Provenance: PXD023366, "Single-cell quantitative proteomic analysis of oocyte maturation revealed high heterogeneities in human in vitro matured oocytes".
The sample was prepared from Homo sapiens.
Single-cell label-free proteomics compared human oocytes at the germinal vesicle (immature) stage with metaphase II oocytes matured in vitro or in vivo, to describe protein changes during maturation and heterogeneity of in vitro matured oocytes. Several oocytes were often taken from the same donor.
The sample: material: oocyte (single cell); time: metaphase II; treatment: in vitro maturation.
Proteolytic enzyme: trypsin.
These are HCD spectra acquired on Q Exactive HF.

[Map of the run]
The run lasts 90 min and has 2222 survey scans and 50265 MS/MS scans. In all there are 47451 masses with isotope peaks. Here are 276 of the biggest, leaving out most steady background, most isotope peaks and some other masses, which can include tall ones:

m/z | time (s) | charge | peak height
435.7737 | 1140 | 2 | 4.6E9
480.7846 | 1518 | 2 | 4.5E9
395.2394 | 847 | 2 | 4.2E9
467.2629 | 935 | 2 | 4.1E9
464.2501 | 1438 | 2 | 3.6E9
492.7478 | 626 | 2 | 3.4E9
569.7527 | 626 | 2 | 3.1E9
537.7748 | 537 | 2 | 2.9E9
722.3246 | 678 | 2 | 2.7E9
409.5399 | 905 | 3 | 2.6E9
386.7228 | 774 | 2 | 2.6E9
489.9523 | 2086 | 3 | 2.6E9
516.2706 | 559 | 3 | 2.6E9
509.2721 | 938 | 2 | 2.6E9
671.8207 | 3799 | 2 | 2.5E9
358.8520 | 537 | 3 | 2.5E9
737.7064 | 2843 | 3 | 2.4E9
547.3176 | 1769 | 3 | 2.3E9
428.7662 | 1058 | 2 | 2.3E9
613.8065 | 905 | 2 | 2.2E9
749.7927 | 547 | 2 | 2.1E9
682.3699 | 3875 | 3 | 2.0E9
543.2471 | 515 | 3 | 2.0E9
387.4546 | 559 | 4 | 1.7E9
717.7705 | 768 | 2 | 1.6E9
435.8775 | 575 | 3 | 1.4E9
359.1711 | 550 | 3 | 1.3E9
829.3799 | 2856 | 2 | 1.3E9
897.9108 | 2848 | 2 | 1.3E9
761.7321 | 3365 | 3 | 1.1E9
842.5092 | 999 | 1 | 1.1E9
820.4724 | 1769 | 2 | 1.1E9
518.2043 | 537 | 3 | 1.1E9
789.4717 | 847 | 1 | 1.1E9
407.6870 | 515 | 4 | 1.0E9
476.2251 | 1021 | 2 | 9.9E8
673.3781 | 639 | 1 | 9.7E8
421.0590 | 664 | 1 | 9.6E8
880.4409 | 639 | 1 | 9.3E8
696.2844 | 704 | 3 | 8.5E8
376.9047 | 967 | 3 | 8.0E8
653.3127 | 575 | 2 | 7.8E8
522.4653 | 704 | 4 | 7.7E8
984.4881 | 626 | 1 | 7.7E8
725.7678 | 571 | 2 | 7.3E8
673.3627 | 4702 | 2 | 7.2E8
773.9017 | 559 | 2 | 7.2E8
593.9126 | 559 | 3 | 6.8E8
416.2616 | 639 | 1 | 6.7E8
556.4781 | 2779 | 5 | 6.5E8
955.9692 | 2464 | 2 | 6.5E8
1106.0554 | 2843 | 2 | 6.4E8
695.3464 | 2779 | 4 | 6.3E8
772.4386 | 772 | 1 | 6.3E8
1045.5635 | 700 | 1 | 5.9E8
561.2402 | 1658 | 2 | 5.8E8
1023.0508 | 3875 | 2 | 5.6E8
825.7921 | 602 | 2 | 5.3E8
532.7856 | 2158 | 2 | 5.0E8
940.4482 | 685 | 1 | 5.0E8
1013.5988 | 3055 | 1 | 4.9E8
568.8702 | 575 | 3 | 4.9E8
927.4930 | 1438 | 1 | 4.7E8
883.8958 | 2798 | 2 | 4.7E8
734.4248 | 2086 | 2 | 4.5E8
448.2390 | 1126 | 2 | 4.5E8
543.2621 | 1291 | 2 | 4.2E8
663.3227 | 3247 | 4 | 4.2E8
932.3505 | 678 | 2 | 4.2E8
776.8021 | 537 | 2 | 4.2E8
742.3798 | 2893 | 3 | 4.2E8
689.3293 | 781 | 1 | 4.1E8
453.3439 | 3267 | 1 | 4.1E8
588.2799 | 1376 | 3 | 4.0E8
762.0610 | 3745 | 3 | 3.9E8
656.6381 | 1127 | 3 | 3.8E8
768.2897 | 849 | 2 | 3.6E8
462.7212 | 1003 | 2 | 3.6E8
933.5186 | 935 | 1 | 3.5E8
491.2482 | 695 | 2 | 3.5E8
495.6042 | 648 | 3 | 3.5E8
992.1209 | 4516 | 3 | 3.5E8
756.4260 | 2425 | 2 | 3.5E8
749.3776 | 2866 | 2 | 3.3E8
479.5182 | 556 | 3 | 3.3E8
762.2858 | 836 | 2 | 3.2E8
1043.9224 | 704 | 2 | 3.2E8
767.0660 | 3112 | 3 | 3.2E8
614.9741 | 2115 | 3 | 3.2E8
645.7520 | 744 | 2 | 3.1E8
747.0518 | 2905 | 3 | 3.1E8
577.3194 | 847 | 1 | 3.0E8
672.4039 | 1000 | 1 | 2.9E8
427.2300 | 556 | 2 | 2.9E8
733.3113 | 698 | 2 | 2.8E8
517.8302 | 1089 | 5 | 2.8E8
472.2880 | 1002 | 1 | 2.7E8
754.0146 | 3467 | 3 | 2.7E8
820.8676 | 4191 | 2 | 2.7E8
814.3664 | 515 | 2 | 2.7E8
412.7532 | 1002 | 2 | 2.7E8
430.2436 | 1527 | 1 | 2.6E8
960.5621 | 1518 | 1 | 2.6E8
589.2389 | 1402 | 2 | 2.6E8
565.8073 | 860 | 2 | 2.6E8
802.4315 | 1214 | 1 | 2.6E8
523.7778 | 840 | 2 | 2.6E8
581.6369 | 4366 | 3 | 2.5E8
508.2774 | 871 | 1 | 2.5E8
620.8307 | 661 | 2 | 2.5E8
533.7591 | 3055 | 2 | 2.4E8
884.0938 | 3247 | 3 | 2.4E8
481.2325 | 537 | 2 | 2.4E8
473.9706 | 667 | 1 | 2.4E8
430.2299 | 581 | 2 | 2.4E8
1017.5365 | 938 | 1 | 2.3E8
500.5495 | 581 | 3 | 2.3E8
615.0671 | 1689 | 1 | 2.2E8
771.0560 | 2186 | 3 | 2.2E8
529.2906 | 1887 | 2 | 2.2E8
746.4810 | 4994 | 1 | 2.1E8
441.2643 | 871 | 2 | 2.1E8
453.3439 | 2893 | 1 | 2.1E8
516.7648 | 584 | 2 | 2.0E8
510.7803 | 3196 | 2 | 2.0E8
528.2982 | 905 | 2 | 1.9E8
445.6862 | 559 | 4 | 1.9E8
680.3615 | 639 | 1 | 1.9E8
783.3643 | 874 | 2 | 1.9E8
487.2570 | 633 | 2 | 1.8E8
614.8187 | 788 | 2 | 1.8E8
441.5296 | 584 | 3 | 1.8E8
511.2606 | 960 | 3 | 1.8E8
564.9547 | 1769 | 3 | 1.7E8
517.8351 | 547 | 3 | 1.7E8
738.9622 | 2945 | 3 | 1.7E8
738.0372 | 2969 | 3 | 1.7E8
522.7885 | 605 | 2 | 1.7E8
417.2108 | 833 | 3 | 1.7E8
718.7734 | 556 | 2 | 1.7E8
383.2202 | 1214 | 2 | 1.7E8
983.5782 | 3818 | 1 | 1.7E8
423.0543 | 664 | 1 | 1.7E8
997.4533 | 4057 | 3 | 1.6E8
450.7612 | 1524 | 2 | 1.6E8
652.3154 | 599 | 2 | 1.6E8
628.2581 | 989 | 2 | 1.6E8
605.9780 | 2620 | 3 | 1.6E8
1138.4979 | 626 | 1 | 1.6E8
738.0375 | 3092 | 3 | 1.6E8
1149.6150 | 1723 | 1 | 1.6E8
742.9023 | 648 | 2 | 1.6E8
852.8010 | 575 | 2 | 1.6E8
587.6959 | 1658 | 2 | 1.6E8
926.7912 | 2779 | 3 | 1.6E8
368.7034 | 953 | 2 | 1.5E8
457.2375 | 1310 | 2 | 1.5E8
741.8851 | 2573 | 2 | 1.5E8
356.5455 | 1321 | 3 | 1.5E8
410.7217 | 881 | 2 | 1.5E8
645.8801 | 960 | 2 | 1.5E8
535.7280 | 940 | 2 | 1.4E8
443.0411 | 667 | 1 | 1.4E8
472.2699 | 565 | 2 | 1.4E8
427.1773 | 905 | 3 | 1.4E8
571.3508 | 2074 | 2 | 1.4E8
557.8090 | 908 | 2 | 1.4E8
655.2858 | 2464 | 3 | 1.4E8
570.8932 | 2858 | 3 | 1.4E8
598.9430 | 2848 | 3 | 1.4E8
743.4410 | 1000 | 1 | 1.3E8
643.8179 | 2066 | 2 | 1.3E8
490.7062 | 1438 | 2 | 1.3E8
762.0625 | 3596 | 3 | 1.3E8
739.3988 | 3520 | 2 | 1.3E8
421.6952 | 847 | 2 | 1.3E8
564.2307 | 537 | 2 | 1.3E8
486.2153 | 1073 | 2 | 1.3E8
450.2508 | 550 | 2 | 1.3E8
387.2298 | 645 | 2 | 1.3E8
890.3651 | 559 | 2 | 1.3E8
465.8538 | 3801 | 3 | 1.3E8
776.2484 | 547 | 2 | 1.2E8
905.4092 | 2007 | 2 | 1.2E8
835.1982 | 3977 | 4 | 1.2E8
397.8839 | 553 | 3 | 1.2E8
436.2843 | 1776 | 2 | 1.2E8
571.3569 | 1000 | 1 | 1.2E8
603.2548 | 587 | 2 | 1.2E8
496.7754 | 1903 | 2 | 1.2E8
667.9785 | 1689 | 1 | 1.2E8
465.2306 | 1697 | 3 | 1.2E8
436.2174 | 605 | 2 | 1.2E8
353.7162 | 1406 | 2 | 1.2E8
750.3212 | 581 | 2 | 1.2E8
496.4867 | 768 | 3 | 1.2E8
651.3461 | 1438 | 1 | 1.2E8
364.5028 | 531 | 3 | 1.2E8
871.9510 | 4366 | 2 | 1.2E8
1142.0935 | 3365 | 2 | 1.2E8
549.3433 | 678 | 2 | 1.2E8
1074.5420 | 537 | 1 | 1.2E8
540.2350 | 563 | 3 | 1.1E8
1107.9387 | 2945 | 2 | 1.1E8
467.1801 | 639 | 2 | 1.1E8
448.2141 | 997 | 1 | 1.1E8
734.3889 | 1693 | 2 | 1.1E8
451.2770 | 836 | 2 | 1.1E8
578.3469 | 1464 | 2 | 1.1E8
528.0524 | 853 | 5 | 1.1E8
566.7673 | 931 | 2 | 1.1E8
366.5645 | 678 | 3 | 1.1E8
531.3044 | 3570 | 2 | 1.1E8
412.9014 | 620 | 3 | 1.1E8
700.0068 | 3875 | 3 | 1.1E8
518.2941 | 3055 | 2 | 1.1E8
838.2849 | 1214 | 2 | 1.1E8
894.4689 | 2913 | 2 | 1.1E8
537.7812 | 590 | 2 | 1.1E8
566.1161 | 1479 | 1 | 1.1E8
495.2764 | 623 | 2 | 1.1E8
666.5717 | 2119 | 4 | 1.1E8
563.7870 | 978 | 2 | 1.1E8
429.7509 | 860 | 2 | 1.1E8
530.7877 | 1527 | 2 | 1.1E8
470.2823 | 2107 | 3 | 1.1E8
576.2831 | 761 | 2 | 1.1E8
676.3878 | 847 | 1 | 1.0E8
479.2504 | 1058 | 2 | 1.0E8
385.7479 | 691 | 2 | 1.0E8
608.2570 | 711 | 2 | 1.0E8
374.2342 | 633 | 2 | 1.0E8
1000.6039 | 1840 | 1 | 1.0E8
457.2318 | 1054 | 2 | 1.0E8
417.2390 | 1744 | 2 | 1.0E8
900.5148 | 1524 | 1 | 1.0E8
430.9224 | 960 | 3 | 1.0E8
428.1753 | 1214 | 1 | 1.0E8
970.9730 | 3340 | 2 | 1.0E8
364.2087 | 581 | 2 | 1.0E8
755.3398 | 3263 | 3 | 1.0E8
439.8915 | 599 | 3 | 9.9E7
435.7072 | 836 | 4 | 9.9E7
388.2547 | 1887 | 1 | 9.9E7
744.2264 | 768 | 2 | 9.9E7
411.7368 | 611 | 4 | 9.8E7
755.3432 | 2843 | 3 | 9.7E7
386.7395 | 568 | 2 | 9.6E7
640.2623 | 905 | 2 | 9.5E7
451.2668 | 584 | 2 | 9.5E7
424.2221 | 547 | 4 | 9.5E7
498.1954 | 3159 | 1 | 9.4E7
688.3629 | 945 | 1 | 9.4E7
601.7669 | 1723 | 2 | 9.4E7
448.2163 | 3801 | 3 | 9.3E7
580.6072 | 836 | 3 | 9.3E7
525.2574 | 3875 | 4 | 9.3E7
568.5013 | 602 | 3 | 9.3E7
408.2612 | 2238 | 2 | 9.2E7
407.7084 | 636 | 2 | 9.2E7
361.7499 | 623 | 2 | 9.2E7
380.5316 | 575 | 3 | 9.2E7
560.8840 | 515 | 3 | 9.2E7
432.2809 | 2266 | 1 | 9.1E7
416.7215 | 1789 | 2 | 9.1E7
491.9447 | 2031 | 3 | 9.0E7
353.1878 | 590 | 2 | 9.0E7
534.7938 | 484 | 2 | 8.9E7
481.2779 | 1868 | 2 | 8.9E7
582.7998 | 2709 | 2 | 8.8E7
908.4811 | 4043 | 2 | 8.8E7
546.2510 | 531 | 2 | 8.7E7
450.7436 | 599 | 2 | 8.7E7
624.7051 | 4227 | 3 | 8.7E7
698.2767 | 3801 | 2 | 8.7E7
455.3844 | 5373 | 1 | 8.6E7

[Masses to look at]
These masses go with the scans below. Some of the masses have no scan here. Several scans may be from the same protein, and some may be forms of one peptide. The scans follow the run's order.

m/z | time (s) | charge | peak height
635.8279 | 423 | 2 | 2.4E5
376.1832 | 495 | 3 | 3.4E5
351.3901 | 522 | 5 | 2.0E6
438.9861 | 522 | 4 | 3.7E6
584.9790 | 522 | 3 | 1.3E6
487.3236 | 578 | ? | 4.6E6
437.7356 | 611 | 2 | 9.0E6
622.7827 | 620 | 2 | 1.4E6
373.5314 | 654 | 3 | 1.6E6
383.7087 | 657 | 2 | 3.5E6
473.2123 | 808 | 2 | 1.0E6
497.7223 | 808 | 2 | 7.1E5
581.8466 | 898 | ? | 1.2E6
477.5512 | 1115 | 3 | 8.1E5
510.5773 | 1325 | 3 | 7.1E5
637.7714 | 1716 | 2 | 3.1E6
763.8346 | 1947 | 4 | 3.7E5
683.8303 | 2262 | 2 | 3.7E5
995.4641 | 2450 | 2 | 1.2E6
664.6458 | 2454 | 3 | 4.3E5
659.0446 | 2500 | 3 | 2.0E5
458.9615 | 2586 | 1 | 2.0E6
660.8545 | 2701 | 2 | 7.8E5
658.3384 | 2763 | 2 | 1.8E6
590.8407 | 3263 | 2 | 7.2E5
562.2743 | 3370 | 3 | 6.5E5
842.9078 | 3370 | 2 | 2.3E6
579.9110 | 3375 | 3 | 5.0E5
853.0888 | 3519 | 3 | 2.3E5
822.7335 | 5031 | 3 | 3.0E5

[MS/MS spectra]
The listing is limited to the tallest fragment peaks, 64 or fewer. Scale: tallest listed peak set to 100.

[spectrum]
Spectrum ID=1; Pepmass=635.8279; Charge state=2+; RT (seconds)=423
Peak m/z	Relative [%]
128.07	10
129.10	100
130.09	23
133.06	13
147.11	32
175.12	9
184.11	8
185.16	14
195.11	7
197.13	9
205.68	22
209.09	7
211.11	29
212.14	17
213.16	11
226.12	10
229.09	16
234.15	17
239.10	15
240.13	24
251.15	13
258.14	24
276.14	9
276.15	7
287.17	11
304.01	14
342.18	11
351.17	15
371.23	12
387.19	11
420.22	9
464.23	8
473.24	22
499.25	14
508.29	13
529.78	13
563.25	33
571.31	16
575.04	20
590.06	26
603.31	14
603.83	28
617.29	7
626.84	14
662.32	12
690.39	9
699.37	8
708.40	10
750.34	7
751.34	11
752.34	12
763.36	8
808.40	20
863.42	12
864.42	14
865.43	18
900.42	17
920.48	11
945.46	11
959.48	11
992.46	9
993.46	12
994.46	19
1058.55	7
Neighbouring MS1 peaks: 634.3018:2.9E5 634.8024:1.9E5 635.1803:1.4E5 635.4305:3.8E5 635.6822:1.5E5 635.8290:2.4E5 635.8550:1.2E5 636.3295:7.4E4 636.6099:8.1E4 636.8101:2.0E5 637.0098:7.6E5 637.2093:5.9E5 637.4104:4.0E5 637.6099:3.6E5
Peaks accounted for: {"147.11": "y1 +K", "351.17": "y3 +M(ox)G", "563.25": "y5 +PD", "662.32": "y6 +V", "763.36": "y7 +T", "900.42": "y8 +H", "258.14": "b2 +KE", "371.23": "b3 +I", "508.29": "b4 +H", "708.40": "b6 +TV", "920.48": "b8 +PD", "129.10": "y1-H2O", "130.09": "y1-NH3", "287.17": "y3-CH4SO", "499.25": "y5-CH4SO", "699.37": "y7-CH4SO", "240.13": "b2-H2O", "690.39": "b6-H2O", "603.83": "precursor-CH4SO 2+"}
Proposed peptides:
- KEIHTVPDM(ox)GK (confident, 99%)
Further peaks fit a co-eluting peptide: M(ox)KELSQDSTGR [z=2] - y1 175.12, b2 276.14, y4 420.22, y7 750.34, y8 863.42, y9 992.46

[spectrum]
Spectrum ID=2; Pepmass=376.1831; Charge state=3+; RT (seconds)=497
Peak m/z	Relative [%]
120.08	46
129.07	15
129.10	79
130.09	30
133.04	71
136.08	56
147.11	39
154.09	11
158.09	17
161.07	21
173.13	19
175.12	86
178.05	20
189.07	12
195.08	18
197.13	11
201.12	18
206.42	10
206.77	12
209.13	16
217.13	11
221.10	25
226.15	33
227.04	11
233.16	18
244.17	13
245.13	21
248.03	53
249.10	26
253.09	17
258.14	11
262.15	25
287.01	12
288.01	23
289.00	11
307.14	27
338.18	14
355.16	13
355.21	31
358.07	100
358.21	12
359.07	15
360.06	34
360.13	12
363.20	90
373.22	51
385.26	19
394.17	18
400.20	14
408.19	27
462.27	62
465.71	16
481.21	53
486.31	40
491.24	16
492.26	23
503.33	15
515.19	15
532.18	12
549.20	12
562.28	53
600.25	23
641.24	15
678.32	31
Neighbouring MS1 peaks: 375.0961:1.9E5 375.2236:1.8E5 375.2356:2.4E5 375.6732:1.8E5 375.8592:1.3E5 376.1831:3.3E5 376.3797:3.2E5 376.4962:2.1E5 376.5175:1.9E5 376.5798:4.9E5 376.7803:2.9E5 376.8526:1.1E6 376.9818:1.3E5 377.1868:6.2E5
Peaks accounted for: {"147.11": "y1 +K", "307.14": "y2 +C(cam)", "394.17": "y3 +S", "481.21": "y4 +S", "641.24": "y5 +C(cam)", "226.15": "b2 +KP", "373.22": "b3 +F", "486.31": "b4 +I", "129.10": "y1-H2O", "130.09": "y1-NH3", "209.13": "b2-NH3", "355.21": "b3-H2O", "358.21": "internal-PFI", "120.08": "imm. F", "133.04": "imm. C(cam)"}
Proposed peptides:
- KPFIC(cam)SSC(cam)K (fairly confident, 90%)

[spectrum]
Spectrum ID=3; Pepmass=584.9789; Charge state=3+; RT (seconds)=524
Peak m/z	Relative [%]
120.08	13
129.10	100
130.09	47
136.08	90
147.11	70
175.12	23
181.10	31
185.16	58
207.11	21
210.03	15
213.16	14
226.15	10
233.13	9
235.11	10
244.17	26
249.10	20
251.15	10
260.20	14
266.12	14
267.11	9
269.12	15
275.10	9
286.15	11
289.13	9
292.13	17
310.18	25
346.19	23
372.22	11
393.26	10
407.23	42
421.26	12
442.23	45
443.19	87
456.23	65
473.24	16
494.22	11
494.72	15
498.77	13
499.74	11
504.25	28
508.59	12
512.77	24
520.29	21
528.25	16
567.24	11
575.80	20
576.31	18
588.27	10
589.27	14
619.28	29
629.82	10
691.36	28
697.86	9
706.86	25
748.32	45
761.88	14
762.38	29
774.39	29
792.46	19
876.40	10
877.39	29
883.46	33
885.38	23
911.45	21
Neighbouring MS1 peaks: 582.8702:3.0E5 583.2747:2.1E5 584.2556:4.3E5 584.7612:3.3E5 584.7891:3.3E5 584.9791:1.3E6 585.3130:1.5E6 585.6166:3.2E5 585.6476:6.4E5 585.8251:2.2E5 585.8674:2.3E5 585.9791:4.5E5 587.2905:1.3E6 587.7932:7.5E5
Peaks accounted for: {"147.11": "y1 +K", "310.18": "y2 +Y", "407.23": "y3 +P", "792.46": "y7", "706.86": "y12 2+", "213.16": "b2 +VI", "129.10": "y1-H2O", "130.09": "y1-NH3", "629.82": "y11-NH3 2+", "697.86": "y12-H2O 2+", "761.88": "y13-H2O 2+", "762.38": "y13-NH3 2+", "185.16": "a2", "136.08": "imm. Y"}
Proposed peptides:
- VIQHQSMHSGLKPYK (fairly confident, 90%)
Further peaks fit a co-eluting peptide: LGIHEDSQNR [z=2] - y1 175.12, b4 421.26, y4 504.25, y5 619.28, y6 748.32, y7 885.38

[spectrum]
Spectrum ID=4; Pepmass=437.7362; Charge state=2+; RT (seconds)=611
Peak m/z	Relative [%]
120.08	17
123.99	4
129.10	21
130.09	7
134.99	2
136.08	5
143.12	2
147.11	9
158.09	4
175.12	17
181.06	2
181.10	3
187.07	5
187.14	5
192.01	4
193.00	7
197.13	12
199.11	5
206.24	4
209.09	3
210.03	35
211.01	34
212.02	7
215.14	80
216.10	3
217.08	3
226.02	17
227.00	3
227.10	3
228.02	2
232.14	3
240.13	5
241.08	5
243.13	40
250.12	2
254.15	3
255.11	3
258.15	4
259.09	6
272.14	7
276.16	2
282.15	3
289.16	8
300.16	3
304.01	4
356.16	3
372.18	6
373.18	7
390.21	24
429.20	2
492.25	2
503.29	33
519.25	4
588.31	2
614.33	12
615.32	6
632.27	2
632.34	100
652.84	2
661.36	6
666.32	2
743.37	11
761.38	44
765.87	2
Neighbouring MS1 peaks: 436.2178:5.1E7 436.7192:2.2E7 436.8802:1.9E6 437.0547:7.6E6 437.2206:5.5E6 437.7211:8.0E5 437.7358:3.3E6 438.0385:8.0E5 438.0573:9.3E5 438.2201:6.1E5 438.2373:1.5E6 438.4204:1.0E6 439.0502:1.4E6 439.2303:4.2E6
Peaks accounted for: {"175.12": "y1 +R", "289.16": "y2 +N", "390.21": "y3 +T", "503.29": "y4 +L", "632.34": "y5 +E", "761.38": "y6 +E", "243.13": "b2 +LE", "372.18": "b3 +E", "158.09": "y1-NH3", "272.14": "y2-NH3", "373.18": "y3-NH3", "614.33": "y5-H2O", "743.37": "y6-H2O", "215.14": "a2", "216.10": "internal-TN", "241.08": "internal-EE-H2O", "259.09": "internal-EE"}
Proposed peptides:
- LEELTNR (confident, 99%)

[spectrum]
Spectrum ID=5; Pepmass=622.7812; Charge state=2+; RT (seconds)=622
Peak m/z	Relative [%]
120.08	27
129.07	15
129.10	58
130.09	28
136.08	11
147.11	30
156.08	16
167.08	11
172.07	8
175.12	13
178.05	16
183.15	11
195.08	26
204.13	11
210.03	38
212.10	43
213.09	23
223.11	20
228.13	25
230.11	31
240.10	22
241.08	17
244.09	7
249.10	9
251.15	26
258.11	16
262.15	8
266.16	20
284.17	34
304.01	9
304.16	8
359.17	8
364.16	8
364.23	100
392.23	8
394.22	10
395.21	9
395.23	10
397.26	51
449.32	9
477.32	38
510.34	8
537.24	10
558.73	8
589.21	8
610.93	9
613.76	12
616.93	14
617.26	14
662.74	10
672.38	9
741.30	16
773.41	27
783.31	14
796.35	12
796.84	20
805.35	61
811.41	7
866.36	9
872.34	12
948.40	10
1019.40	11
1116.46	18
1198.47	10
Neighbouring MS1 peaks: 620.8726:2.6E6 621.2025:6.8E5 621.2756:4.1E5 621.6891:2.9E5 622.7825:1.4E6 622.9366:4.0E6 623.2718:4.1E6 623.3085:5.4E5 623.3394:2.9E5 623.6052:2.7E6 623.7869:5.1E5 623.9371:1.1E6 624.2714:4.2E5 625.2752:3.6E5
Peaks accounted for: {"147.11": "y1 +K", "204.13": "y2 +G", "364.16": "y3 +C(cam)", "872.34": "y7", "1019.40": "y8 +F", "1116.46": "y9 +P", "558.73": "y9 2+", "129.10": "y1-H2O", "130.09": "y1-NH3", "120.08": "imm. F"}
Proposed peptides:
- KPFSC(cam)NFC(cam)GK (fairly confident, 90%)

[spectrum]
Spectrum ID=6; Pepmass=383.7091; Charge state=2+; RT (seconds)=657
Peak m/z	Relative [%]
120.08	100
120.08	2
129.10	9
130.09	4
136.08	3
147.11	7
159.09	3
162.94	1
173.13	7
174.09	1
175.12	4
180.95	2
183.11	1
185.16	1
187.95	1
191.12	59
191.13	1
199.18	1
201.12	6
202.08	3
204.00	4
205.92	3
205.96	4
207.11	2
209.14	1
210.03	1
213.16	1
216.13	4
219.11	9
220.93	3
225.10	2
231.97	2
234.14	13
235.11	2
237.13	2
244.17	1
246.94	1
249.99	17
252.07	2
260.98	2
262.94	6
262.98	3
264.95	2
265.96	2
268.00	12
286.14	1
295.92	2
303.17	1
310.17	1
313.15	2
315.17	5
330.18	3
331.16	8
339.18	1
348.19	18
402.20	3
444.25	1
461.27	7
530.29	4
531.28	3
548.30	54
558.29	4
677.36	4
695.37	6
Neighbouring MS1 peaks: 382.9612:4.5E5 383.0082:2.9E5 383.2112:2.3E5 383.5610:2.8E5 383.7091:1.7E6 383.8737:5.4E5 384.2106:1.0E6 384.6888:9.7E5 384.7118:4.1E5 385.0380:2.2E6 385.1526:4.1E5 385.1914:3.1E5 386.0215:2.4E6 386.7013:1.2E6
Peaks accounted for: {"147.11": "y1 +K", "234.14": "y2 +S", "348.19": "y3 +N", "461.27": "y4 +L", "548.30": "y5 +S", "695.37": "y6 +F", "219.11": "b2 +AF", "129.10": "y1-H2O", "130.09": "y1-NH3", "216.13": "y2-H2O", "330.18": "y3-H2O", "331.16": "y3-NH3", "444.25": "y4-NH3", "530.29": "y5-H2O", "531.28": "y5-NH3", "677.36": "y6-H2O", "339.18": "y6-H2O 2+", "191.12": "a2", "173.13": "internal-SL-CO", "174.09": "internal-NS-CO", "183.11": "internal-SL-H2O", "201.12": "internal-SL", "202.08": "internal-NS", "207.11": "internal-FS-CO", "235.11": "internal-FS", "315.17": "internal-SLN", "402.20": "internal-SLNS", "120.08": "imm. F"}
Proposed peptides:
- AFSLNSK (confident, 99%)

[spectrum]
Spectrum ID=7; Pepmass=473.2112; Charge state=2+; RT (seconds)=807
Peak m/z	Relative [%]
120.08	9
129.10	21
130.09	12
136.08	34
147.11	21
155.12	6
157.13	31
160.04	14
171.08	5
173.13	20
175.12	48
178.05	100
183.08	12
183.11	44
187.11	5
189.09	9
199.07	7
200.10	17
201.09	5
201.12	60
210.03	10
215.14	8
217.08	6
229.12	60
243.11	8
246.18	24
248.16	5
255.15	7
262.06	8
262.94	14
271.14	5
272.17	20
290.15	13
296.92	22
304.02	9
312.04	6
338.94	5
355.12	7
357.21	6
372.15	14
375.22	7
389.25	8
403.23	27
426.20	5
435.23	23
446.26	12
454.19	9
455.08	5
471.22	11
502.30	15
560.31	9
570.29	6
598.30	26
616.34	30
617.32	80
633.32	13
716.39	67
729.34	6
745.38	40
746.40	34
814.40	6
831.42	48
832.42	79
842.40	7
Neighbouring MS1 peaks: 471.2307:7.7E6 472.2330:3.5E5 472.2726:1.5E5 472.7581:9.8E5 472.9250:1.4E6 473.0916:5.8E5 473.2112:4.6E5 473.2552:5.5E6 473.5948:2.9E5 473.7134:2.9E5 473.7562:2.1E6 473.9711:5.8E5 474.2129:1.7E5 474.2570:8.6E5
Peaks accounted for: {"175.12": "y1 +R", "272.17": "y2 +P", "435.23": "y3 +Y", "598.30": "y4 +Y", "729.34": "y5 +M", "217.08": "b2 +ES", "255.15": "y2-NH3", "199.07": "b2-H2O", "189.09": "a2", "136.08": "imm. Y"}
Proposed peptides:
- ESMYYPR (fairly confident, 90%)
Further peaks fit a co-eluting peptide: LDVGNAEVK [z=2] - y1 147.11, b2 229.12, y2 246.18, y3 375.22, y4 446.26, y5 560.31, b6 570.29, y6 617.32, y7 716.39, y8 831.42

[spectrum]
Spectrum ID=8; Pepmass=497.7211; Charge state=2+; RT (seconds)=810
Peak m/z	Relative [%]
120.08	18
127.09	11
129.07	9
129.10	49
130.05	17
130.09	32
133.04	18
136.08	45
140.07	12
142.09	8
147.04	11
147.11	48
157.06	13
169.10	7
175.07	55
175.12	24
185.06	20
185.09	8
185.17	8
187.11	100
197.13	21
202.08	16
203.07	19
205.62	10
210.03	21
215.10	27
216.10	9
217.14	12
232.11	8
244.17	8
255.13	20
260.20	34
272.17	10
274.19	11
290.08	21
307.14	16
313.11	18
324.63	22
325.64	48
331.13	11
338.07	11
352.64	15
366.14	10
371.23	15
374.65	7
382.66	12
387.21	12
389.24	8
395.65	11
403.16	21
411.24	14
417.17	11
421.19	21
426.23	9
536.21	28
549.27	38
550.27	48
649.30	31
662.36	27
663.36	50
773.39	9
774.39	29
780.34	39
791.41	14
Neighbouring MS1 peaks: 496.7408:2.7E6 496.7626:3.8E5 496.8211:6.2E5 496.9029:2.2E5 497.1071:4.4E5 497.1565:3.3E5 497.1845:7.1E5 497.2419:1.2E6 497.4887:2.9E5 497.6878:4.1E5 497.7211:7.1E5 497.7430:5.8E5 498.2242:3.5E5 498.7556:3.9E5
Peaks accounted for: {"147.11": "y1 +K", "307.14": "y2 +C(cam)", "421.19": "y3 +N", "536.21": "y4 +D", "649.30": "y5 +L", "780.34": "y6 +M", "215.10": "b2 +DV", "129.10": "y1-H2O", "130.09": "y1-NH3", "187.11": "a2", "133.04": "imm. C(cam)"}
Proposed peptides:
- DVMLDNC(cam)K (confident, 99%)

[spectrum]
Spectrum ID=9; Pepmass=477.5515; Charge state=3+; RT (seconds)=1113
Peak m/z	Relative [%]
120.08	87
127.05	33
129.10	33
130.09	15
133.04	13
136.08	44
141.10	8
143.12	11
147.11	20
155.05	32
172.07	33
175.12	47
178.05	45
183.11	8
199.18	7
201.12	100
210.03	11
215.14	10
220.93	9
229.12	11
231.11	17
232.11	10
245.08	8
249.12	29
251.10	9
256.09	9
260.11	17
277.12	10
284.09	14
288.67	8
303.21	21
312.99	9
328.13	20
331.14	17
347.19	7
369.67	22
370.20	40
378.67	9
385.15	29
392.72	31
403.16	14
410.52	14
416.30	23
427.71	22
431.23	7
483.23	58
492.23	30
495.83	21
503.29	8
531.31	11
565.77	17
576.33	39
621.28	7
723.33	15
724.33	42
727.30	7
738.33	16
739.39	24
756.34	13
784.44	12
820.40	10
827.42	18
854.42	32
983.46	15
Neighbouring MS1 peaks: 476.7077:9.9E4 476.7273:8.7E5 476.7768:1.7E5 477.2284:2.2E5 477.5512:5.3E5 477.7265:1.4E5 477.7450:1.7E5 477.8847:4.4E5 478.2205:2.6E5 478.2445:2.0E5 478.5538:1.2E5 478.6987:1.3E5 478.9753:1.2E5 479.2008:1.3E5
Peaks accounted for: {"175.12": "y1 +R", "303.21": "y2 +K", "416.30": "y3 +L", "576.33": "y4 +C(cam)", "288.67": "y4 2+", "739.39": "y5 +Y", "370.20": "y5 2+", "854.42": "y6 +D", "427.71": "y6 2+", "983.46": "y7 +E", "492.23": "y7 2+", "565.77": "y8 2+ +F", "172.07": "b2 +GN", "483.23": "y7-H2O 2+", "621.28": "y9-H2O 2+", "155.05": "b2-NH3", "284.09": "b3-NH3", "245.08": "internal-ED", "249.12": "internal-EF-CO", "277.12": "internal-EF", "120.08": "imm. F", "133.04": "imm. C(cam)", "136.08": "imm. Y"}
Proposed peptides:
- GNEFEDYC(cam)LKR (confident, 99%)

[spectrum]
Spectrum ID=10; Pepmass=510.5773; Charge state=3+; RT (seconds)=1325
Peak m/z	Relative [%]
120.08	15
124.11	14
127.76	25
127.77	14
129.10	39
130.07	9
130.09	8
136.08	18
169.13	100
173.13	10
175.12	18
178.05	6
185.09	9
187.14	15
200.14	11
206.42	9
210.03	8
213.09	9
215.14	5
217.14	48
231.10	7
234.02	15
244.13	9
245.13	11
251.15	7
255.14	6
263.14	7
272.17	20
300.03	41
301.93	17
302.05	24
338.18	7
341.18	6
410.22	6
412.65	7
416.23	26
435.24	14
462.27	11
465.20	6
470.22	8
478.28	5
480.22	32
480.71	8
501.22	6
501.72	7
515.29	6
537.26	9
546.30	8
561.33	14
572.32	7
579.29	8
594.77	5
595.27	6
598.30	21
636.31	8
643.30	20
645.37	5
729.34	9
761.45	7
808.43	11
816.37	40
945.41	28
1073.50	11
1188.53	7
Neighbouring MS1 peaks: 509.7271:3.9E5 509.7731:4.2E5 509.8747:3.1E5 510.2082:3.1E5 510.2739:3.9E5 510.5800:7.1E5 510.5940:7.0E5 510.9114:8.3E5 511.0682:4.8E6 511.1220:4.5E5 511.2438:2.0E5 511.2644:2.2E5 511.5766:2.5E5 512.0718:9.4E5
Relative to scan 7, the neutral mass is about 584.30 Da heavier. Shared peaks include that scan's y1, y2, y3, y4 and y5.
Peaks accounted for: {"175.12": "y1 +R", "272.17": "y2 +P", "435.24": "y3 +Y", "598.30": "y4 +Y", "729.34": "y5 +M", "816.37": "y6 +S", "945.41": "y7 +E", "1073.50": "y8 +K", "537.26": "y8 2+", "1188.53": "y9 +D", "594.77": "y9 2+", "643.30": "y10 2+ +P", "245.13": "b2 +LM", "255.14": "y2-NH3", "217.14": "a2", "341.18": "internal-PDK", "470.22": "internal-PDKE", "136.08": "imm. Y", "595.27": "y9 2+ isotope"}
Proposed peptides:
- LMPDKESMYYPR (confident, 99%)
Further peaks fit a co-eluting peptide: NLLHVTDTGVGM(ox)TR [z=3] - b4 478.28, y4 480.22, y5 579.29, y6 636.31

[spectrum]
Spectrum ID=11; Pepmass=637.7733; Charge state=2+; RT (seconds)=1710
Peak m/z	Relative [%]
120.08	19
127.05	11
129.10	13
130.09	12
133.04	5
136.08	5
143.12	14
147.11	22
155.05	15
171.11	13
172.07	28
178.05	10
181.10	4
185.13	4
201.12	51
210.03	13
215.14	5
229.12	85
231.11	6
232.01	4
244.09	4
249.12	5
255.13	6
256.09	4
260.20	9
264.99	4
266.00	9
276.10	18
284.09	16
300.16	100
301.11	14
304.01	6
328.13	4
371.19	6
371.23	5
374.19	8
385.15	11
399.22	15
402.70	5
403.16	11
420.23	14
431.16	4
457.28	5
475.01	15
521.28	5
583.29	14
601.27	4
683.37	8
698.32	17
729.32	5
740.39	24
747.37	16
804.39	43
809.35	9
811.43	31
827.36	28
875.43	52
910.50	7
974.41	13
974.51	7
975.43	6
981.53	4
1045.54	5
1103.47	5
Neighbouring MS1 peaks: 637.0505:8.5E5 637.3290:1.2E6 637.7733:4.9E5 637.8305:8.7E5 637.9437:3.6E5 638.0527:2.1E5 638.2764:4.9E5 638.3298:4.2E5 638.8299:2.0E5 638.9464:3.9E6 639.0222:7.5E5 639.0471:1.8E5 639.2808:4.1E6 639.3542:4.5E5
Relative to scan 9, this peptide measures about 156.10 Da lighter. The peaks in common include that scan's b2. Shifted by that mass: that scan's y2 to 147.11 (y1 here), y3 to 260.20 (y2 here), y4 to 420.23 (y3 here), y5 to 583.29 (y4 here), y6 to 698.32 (y5 here).
Peaks accounted for: {"147.11": "y1 +K", "260.20": "y2 +L", "420.23": "y3 +C(cam)", "583.29": "y4 +Y", "698.32": "y5 +D", "827.36": "y6 +E", "1103.47": "y8 +EF", "172.07": "b2 +GN", "301.11": "b3 +E", "129.10": "y1-H2O", "130.09": "y1-NH3", "809.35": "y6-H2O", "155.05": "b2-NH3", "284.09": "b3-NH3", "431.16": "b4-NH3", "120.08": "imm. F", "133.04": "imm. C(cam)", "136.08": "imm. Y"}
Proposed peptides:
- GNEFEDYC(cam)LK (confident, 99%)
Further peaks fit a co-eluting peptide: DLAVAGPEM(ox)QVK [z=2] - b2 229.12, b3 300.16, b4 399.22, y4 521.28, y6 747.37, y7 804.39, y8 875.43, y10 1045.54

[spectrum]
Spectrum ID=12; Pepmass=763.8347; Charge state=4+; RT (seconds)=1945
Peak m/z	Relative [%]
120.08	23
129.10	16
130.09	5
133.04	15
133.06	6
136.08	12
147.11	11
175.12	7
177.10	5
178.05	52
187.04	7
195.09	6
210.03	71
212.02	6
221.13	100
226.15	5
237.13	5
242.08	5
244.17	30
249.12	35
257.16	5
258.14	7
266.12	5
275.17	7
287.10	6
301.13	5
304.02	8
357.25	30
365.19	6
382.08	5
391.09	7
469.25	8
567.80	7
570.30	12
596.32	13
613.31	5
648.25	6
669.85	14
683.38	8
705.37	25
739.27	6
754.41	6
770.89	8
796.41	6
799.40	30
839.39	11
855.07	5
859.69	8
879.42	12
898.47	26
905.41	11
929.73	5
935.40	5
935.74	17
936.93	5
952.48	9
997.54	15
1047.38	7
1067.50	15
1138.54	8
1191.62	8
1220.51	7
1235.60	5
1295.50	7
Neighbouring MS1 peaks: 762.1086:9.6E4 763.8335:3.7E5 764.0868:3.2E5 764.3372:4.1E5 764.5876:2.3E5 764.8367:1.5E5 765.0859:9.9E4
Peaks accounted for: {"147.11": "y1 +K", "275.17": "y2 +Q", "469.25": "y4 +GH", "570.30": "y5 +T", "683.38": "y6 +L", "898.47": "y8 +SQ", "997.54": "y9 +V", "567.80": "y10 2+ +H", "1191.62": "y11 +G", "596.32": "y11 2+", "669.85": "y12 2+ +F", "705.37": "y13 2+ +A", "770.89": "y14 2+ +M", "799.40": "y15 2+ +G", "879.42": "y16 2+ +C(cam)", "936.93": "y17 2+ +D", "1220.51": "y21 2+", "859.69": "y22 3+ +H", "935.40": "y24 3+ +VQ", "249.12": "b2 +TF", "613.31": "b5 +VQH", "905.41": "b7 +YE", "1295.50": "b10 +C(cam)DD", "648.25": "b10 2+", "129.10": "y1-H2O", "130.09": "y1-NH3", "257.16": "y2-H2O", "258.14": "y2-NH3", "221.13": "a2", "195.09": "internal-GH", "237.13": "internal-HV", "266.12": "internal-QH", "301.13": "internal-HY", "365.19": "internal-VQH", "391.09": "internal-C(cam)DD", "120.08": "imm. F", "133.04": "imm. C(cam)", "136.08": "imm. Y"}
Proposed peptides:
- TFVQHYEC(cam)DDC(cam)GMAFGHVSQLTGHQK (confident, 99%)

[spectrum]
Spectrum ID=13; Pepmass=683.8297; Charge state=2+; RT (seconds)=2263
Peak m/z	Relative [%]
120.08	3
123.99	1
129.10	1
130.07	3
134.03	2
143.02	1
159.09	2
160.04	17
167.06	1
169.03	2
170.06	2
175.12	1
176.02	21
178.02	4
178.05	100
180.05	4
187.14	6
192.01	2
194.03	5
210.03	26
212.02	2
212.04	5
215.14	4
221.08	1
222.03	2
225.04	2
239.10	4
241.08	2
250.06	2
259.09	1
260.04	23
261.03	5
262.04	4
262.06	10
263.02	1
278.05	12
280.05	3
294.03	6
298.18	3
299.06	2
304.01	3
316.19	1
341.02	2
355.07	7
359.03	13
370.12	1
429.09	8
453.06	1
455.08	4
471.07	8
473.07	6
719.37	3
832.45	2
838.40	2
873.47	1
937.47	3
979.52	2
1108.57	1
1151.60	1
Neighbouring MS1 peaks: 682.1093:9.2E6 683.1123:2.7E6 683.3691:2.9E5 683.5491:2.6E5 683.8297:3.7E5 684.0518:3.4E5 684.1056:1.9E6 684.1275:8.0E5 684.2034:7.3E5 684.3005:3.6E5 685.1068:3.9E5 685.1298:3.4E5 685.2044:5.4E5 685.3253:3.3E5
Peaks accounted for: {"175.12": "y1 +R", "719.37": "y6", "832.45": "y7 +L", "979.52": "y8 +F", "1108.57": "y9 +E", "259.09": "b2 +EE", "241.08": "b2-H2O", "370.12": "b3-H2O", "120.08": "imm. F"}
Proposed peptides:
- EEEFLTNELSR (fairly confident, 90%)
Further peaks fit a co-eluting peptide: TLTIVDTGIGM(ox)TK [z=2] - b2 215.14, b3 316.19, y8 838.40, y9 937.47, y11 1151.60

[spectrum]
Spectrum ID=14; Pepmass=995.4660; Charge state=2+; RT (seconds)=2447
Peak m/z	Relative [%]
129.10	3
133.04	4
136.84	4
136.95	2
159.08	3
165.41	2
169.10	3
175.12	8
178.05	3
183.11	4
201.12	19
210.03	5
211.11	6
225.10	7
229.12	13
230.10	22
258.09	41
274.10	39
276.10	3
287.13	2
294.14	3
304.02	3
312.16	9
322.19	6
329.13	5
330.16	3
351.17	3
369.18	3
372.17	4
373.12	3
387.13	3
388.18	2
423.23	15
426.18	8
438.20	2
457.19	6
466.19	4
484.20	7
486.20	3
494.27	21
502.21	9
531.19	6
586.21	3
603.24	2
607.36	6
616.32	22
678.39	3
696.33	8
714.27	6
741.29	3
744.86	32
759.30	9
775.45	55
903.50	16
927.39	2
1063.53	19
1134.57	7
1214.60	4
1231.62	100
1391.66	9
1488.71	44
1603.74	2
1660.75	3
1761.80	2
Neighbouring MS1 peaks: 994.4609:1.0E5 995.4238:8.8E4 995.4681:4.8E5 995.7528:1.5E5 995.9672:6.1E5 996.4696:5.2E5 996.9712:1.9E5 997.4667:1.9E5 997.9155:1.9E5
Peaks accounted for: {"175.12": "y1 +R", "322.19": "y2 +F", "423.23": "y3 +T", "494.27": "y4 +A", "607.36": "y5 +L", "678.39": "y6 +A", "775.45": "y7 +P", "903.50": "y8 +Q", "1063.53": "y9 +C(cam)", "1134.57": "y10 +A", "1231.62": "y11 +P", "616.32": "y11 2+", "1391.66": "y12 +C(cam)", "696.33": "y12 2+", "1488.71": "y13 +P", "744.86": "y13 2+", "1603.74": "y14 +D", "1660.75": "y15 +G", "1761.80": "y16 +T", "229.12": "b2 +EV", "330.16": "b3 +T", "502.21": "b5 +GD", "759.30": "b7 +PC(cam)", "927.39": "b9 +PA", "1214.60": "y11-NH3", "211.11": "b2-H2O", "312.16": "b3-H2O", "369.18": "b4-H2O", "484.20": "b5-H2O", "741.29": "b7-H2O", "201.12": "a2", "159.08": "internal-TG", "169.10": "internal-PA", "230.10": "internal-PC(cam)-CO", "258.09": "internal-PC(cam)", "274.10": "internal-TGD", "329.13": "internal-C(cam)PA", "373.12": "internal-DPC(cam)", "426.18": "internal-PC(cam)PA", "457.19": "internal-PAC(cam)Q", "586.21": "internal-PC(cam)PAC(cam)", "714.27": "internal-PC(cam)PAC(cam)Q", "133.04": "imm. C(cam)"}
Proposed peptides:
- EVTGDPC(cam)PAC(cam)QPALATFR (confident, 99%)

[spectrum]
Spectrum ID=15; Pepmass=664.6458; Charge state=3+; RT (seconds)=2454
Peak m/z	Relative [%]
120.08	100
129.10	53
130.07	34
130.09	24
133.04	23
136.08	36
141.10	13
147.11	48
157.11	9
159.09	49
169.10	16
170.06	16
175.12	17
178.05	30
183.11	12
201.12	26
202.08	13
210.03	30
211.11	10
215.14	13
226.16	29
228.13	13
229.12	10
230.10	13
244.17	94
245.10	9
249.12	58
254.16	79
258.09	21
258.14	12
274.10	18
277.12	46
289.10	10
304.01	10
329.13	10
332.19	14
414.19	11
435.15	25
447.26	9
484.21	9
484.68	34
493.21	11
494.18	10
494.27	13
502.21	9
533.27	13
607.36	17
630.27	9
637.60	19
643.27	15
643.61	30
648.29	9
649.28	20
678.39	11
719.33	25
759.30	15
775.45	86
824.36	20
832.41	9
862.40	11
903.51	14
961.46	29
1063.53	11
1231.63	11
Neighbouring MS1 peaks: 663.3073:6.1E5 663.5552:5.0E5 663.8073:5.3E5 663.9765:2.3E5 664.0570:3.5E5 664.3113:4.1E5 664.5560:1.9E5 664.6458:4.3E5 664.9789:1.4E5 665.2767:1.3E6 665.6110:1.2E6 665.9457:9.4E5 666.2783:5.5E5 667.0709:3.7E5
Peaks accounted for: {"175.12": "y1 +R", "494.27": "y4 +ATF", "607.36": "y5 +L", "678.39": "y6 +A", "775.45": "y7 +P", "903.51": "y8 +Q", "1063.53": "y9 +C(cam)", "1231.63": "y11 +PA", "229.12": "b2 +EV", "502.21": "b5 +TGD", "759.30": "b7 +PC(cam)", "157.11": "y1-H2O", "211.11": "b2-H2O", "484.21": "b5-H2O", "201.12": "a2", "258.14": "internal-VTG", "274.10": "internal-TGD", "329.13": "internal-C(cam)PA", "120.08": "imm. F", "133.04": "imm. C(cam)"}
Proposed peptides:
- EVTGDPC(cam)PAC(cam)QPALATFR at M+2 (confident, 99%)

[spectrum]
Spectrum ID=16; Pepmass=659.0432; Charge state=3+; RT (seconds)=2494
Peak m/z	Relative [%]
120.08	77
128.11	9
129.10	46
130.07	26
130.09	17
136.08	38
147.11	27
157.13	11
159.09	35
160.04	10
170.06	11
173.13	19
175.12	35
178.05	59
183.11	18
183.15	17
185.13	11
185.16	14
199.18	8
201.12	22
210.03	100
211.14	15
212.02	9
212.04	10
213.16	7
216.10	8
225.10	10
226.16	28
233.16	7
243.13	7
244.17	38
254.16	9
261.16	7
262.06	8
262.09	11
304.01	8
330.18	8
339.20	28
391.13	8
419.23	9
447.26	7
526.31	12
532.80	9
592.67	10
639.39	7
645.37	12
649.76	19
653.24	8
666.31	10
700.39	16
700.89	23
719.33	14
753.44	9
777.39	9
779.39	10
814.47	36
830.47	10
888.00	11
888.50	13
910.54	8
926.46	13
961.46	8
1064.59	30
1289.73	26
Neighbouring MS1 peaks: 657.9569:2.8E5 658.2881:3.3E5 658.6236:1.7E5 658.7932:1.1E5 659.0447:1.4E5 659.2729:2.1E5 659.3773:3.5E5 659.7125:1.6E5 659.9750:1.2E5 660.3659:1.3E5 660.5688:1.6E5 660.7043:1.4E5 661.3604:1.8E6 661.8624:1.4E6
Peaks accounted for: {"175.12": "y1 +R", "526.31": "y4 +TIH", "639.39": "y5 +L", "753.44": "y6 +N", "1064.59": "y9 +PDV", "532.80": "y9 2+", "1289.73": "y11 +PK", "645.37": "y11 2+", "814.47": "y14 2+ +PLQ", "888.00": "y15 2+ +F", "201.12": "b2 +VT", "700.39": "y12-H2O 2+", "700.89": "y12-NH3 2+", "183.11": "b2-H2O", "330.18": "b3-H2O", "173.13": "a2", "339.20": "internal-PLQ", "120.08": "imm. F", "888.50": "y15 2+ isotope"}
Proposed peptides:
- VTFPLQPKPDVNLTIHR (confident, 99%)

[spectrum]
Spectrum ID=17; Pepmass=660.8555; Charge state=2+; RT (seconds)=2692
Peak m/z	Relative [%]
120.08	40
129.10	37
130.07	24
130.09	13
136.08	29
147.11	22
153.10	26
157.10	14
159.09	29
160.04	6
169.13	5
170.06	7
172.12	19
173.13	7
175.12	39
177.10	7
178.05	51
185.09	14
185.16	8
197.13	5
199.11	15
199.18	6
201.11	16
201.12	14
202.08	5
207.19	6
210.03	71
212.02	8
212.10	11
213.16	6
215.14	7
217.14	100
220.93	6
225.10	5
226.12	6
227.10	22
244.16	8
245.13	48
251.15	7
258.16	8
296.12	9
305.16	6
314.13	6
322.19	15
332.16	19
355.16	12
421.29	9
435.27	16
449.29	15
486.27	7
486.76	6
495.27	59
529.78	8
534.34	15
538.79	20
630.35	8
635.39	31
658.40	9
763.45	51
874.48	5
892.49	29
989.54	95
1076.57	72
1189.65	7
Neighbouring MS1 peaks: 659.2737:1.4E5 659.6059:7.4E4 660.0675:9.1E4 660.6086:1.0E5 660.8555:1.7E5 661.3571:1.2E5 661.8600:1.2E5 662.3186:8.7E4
Peaks accounted for: {"175.12": "y1 +R", "322.19": "y2 +F", "435.27": "y3 +I", "534.34": "y4 +V", "635.39": "y5 +T", "763.45": "y6 +Q", "892.49": "y7 +E", "989.54": "y8 +P", "495.27": "y8 2+", "1076.57": "y9 +S", "538.79": "y9 2+", "245.13": "b2 +ML", "332.16": "b3 +S", "305.16": "y2-NH3", "874.48": "y7-H2O", "486.27": "y8-H2O 2+", "486.76": "y8-NH3 2+", "529.78": "y9-H2O 2+", "217.14": "a2", "157.10": "internal-SP-CO", "173.13": "internal-LS-CO", "185.09": "internal-SP", "185.16": "internal-VI-CO", "199.11": "internal-PE-CO", "201.12": "internal-LS", "213.16": "internal-VI", "227.10": "internal-PE", "296.12": "internal-SPE-H2O", "314.13": "internal-SPE", "355.16": "internal-PEQ", "120.08": "imm. F"}
Proposed peptides:
- MLSPEQTVIFR (confident, 99%)

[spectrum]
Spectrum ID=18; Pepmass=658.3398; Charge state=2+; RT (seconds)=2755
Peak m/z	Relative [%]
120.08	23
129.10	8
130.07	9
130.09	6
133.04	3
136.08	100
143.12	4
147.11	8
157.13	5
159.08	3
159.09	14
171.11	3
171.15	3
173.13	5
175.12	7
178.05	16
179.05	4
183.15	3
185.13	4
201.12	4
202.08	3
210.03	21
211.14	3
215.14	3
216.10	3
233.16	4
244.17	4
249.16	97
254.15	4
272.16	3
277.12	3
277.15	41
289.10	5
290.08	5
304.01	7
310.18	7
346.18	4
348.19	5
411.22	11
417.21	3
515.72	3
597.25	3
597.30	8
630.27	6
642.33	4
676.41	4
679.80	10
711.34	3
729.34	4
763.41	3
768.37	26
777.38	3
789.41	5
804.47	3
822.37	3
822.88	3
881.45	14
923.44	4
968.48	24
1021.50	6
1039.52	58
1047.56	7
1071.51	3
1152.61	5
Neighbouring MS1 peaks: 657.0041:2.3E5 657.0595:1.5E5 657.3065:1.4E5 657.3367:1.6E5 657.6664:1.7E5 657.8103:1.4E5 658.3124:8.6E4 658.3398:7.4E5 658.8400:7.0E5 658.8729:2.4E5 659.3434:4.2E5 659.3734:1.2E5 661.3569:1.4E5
Peaks accounted for: {"147.11": "y1 +K", "310.18": "y2 +Y", "411.22": "y3 +T", "597.30": "y4 +W", "711.34": "y5 +N", "768.37": "y6 +G", "881.45": "y7 +L", "968.48": "y8 +S", "1039.52": "y9 +A", "1152.61": "y10 +L", "277.15": "b2 +YL", "348.19": "b3 +A", "129.10": "y1-H2O", "130.09": "y1-NH3", "1021.50": "y9-H2O", "417.21": "b4-H2O", "249.16": "a2", "143.12": "internal-LG-CO", "157.13": "internal-LA-CO", "159.08": "internal-AS", "171.11": "internal-LG", "173.13": "internal-SL-CO", "185.13": "internal-LA", "201.12": "internal-SL", "254.15": "internal-LAS-H2O", "272.16": "internal-LAS", "136.08": "imm. Y", "159.09": "imm. W"}
Proposed peptides:
- YLASLGNWTYK (confident, 99%)

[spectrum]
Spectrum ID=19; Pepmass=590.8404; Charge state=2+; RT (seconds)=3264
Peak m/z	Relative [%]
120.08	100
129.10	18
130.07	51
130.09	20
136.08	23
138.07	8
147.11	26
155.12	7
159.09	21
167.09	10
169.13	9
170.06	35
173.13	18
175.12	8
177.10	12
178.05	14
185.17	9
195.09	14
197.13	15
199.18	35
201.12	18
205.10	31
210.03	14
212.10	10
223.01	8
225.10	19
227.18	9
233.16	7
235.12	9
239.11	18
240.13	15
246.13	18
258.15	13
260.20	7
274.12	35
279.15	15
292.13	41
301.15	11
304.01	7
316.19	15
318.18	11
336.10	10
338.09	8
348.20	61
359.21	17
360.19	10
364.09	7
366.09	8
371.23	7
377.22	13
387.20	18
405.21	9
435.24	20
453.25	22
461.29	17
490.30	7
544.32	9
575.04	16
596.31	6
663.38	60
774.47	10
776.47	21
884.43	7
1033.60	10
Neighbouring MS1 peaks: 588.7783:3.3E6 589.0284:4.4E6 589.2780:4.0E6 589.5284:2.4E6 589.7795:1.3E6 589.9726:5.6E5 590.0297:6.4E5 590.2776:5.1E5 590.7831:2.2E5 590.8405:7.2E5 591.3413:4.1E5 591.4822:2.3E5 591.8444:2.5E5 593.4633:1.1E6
Peaks accounted for: {"316.19": "y3 +PVT", "453.25": "y4 +H", "663.38": "y6 +PI", "776.47": "y7 +L", "1033.60": "y10 +GSL", "205.10": "b2 +FG", "292.13": "b3 +S", "405.21": "b4 +L", "201.12": "y2-H2O", "435.24": "y4-H2O", "274.12": "b3-H2O", "387.20": "b4-H2O", "177.10": "a2", "377.22": "a4", "240.13": "internal-GSL-H2O", "258.15": "internal-GSL", "348.20": "internal-PIH", "371.23": "internal-GSLL", "461.29": "internal-LPIH", "544.32": "internal-PIHPV", "120.08": "imm. F"}
Proposed peptides:
- FGSLLPIHPVT (confident, 99%)

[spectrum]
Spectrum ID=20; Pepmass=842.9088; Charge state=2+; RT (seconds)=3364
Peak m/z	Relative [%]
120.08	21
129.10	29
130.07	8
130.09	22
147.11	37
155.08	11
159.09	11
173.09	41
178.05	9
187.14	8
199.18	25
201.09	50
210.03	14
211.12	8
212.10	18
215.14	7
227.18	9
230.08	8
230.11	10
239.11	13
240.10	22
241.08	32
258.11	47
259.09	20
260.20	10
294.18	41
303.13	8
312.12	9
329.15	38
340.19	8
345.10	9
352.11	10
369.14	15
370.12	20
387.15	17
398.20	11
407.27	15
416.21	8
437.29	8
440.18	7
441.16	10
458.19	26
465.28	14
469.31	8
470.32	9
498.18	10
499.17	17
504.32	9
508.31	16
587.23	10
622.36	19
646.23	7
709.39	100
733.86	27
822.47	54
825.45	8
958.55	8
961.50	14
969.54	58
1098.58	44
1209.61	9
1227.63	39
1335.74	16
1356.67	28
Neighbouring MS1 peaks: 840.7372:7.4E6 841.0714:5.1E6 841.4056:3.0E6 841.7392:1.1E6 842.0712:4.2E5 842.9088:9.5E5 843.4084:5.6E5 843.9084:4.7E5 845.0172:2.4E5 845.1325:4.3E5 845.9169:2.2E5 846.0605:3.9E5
Peaks accounted for: {"147.11": "y1 +K", "294.18": "y2 +F", "407.27": "y3 +L", "508.31": "y4 +T", "622.36": "y5 +N", "709.39": "y6 +S", "822.47": "y7 +I", "969.54": "y8 +F", "1098.58": "y9 +E", "1227.63": "y10 +E", "1356.67": "y11 +E", "201.09": "b2 +AE", "329.15": "b3 +Q", "458.19": "b4 +E", "587.23": "b5 +E", "129.10": "y1-H2O", "130.09": "y1-NH3", "1209.61": "y10-H2O", "733.86": "y12-H2O 2+", "312.12": "b3-NH3", "440.18": "b4-H2O", "441.16": "b4-NH3", "173.09": "a2", "187.14": "internal-TL-CO", "215.14": "internal-TL", "230.11": "internal-EQ-CO", "240.10": "internal-EQ-H2O", "241.08": "internal-EE-H2O", "258.11": "internal-EQ", "259.09": "internal-EE", "303.13": "internal-SNT", "369.14": "internal-EQE-H2O", "387.15": "internal-EQE", "416.21": "internal-ISNT", "120.08": "imm. F"}
Proposed peptides:
- AEQEEEFISNTLFK (confident, 99%)

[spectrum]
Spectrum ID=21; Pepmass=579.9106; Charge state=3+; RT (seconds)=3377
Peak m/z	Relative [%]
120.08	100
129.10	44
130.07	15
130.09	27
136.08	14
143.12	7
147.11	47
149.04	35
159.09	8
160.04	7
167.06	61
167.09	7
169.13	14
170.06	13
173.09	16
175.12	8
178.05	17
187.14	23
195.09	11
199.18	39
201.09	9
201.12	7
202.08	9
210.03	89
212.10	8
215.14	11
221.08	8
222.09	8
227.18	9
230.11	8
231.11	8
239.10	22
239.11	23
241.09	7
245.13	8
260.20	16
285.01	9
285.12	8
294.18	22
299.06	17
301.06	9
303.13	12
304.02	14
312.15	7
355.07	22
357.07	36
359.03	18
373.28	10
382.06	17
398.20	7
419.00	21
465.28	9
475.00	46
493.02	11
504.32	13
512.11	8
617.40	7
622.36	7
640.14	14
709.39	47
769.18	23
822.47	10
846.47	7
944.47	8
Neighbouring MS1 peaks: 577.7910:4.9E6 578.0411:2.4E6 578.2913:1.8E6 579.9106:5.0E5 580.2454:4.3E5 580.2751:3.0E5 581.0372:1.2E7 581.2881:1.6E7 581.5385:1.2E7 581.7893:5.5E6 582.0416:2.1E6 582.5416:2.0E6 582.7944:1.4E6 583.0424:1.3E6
Against scan 20, the neutral mass is about 52.91 Da heavier. Recurring here: that scan's y1, y2, y5, y6 and y7. Shifted by that mass: that scan's b3 to 382.06, b5 to 640.14.
Peaks accounted for: {"147.11": "y1 +K", "294.18": "y2 +F", "622.36": "y5 +NTL", "709.39": "y6 +S", "822.47": "y7 +I", "382.06": "b3 +AE(fe)Q", "640.14": "b5 +EE", "769.18": "b6 +E", "129.10": "y1-H2O", "130.09": "y1-NH3", "285.12": "internal-SNT-H2O", "303.13": "internal-SNT", "120.08": "imm. F"}
Proposed peptides:
- AEQEEEFISNTLFK, carrying an iron(III) ion in place of three protons (+52.911 Da) at an undetermined site (fairly confident, 90%)

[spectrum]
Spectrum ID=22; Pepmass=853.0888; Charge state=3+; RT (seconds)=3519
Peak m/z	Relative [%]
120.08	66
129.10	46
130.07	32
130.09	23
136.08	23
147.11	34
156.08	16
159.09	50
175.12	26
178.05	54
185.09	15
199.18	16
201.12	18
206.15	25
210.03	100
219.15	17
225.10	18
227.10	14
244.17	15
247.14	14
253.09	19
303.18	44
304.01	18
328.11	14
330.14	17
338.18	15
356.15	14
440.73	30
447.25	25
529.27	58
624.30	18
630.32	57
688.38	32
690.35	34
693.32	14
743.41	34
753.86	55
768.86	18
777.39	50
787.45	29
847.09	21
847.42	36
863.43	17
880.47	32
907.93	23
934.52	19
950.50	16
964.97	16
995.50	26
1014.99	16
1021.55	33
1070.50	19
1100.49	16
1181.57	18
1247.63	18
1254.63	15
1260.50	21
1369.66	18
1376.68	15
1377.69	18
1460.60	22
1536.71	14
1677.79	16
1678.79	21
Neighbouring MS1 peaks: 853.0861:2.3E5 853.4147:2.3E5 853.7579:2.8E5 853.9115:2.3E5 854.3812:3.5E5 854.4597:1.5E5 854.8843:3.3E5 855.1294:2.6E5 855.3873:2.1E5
Peaks accounted for: {"175.12": "y1 +R", "303.18": "y2 +Q", "529.27": "y4 +PE", "630.32": "y5 +T", "743.41": "y6 +L", "880.47": "y7 +H", "440.73": "y7 2+", "995.50": "y8 +D", "1181.57": "y9 +W", "1536.71": "y12 +PEE", "768.86": "y12 2+", "688.38": "b6", "787.45": "b7 +V", "934.52": "b8 +F", "1021.55": "b9 +S", "1247.63": "b11 +PE", "1376.68": "b12 +E", "1677.79": "b14 +WD", "907.93": "b15 2+ +H", "1014.99": "b17 2+ +LT", "863.43": "y7-NH3", "847.09": "precursor-H2O 3+", "847.42": "precursor-NH3 3+", "185.09": "internal-SP", "219.15": "internal-VF-CO", "225.10": "internal-DH-CO", "227.10": "internal-PE", "247.14": "internal-VF", "253.09": "internal-DH", "356.15": "internal-PEE", "120.08": "imm. F", "159.09": "imm. W", "1377.69": "b12 isotope", "1678.79": "b14 isotope"}
Proposed peptides:
- FRDVAVVFSPEEWDHLTPEQR (confident, 99%)

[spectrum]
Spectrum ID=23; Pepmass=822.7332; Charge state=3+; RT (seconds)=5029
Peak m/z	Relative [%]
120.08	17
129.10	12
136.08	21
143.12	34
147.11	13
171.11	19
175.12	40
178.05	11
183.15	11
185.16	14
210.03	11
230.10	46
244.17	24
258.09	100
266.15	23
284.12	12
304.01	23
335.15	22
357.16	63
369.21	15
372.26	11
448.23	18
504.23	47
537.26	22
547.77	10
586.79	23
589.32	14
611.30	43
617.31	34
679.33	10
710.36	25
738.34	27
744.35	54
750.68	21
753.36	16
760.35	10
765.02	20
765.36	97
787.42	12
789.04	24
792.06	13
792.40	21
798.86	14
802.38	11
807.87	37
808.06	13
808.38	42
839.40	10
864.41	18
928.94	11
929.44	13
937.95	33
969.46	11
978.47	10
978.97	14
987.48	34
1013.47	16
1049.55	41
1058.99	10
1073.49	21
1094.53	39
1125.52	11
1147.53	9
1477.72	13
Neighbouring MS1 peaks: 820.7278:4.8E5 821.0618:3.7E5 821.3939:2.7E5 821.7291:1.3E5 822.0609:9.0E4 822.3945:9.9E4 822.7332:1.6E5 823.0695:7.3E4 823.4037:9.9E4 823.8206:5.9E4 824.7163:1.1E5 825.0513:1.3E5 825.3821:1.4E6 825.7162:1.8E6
Peaks accounted for: no assignments
Proposed peptides: no reliable match

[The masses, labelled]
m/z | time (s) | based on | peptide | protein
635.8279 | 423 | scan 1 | KEIHTVPDM(ox)GK | PTPA
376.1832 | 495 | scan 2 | KPFIC(cam)SSC(cam)K | ZNF840P
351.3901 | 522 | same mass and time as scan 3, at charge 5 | VIQHQSMHSGLKPYK | ZNF840P
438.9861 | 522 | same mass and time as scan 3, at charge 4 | VIQHQSMHSGLKPYK | ZNF840P
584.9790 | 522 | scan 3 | VIQHQSMHSGLKPYK | ZNF840P
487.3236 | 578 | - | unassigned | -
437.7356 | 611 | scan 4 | LEELTNR | CCDC6
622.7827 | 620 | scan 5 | KPFSC(cam)NFC(cam)GK | ZNF840P
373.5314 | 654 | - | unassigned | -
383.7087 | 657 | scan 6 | AFSLNSK | ZNF840P
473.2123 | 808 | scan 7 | ESMYYPR | GDAP1
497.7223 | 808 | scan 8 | DVMLDNC(cam)K | ZNF840P
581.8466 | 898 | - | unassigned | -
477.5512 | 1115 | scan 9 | GNEFEDYC(cam)LKR | DDX6
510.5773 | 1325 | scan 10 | LMPDKESMYYPR | GDAP1
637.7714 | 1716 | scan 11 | GNEFEDYC(cam)LK | DDX6
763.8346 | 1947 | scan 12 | TFVQHYEC(cam)DDC(cam)GMAFGHVSQLTGHQK | ZNF840P
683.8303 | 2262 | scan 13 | EEEFLTNELSR | CCDC6
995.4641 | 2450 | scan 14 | EVTGDPC(cam)PAC(cam)QPALATFR | ZNF840P
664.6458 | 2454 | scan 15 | EVTGDPC(cam)PAC(cam)QPALATFR at M+2 | ZNF840P
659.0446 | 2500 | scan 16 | VTFPLQPKPDVNLTIHR | VWA5A
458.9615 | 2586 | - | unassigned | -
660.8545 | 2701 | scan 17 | MLSPEQTVIFR | VWA5A
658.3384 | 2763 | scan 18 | YLASLGNWTYK | ZNF840P
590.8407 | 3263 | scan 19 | FGSLLPIHPVT | PTPA
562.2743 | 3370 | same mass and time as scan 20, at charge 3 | AEQEEEFISNTLFK | CCDC6
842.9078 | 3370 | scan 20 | AEQEEEFISNTLFK | CCDC6
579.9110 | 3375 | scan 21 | AEQEEEFISNTLFK with an iron(III) ion in place of three protons (+52.911 Da) (unlocalised) | CCDC6
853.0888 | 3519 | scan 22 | FRDVAVVFSPEEWDHLTPEQR | ZNF840P
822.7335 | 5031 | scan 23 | unassigned | -

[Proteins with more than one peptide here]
- Scans 1 and 19: 2 peptides of Serine/threonine-protein phosphatase 2A activator (PTPA, Q15257). These scans cover residues 28-38 and 346-356 of its 358 residues.
- Scans 2, 3, 5, 6, 8, 12, 14, 15, 18 and 22: 9 peptides of Zinc finger protein 840 (ZNF840P, A6NDX5). These scans cover residues 44-64, 69-87, 106-123, 146-171, 222-236, 275-284, 509-515 and 575-583 of its 716 residues.
- Scans 4, 13, 20 and 21: 3 peptides of Coiled-coil domain-containing protein 6 (CCDC6, Q16204). These scans cover residues 56-62, 105-118 and 137-147 of its 474 residues.
- Scans 7 and 10: 2 peptides of Ganglioside-induced differentiation-associated protein 1 (GDAP1, Q8TB36). These scans cover residues 109-120 of its 358 residues.
- Scans 9 and 11: 2 peptides of Probable ATP-dependent RNA helicase DDX6 (DDX6, P26196). These scans cover residues 95-105 of its 483 residues.
- Scans 16 and 17: 2 peptides of von Willebrand factor A domain-containing protein 5A (VWA5A, O00534). These scans cover residues 483-493 and 531-547 of its 786 residues.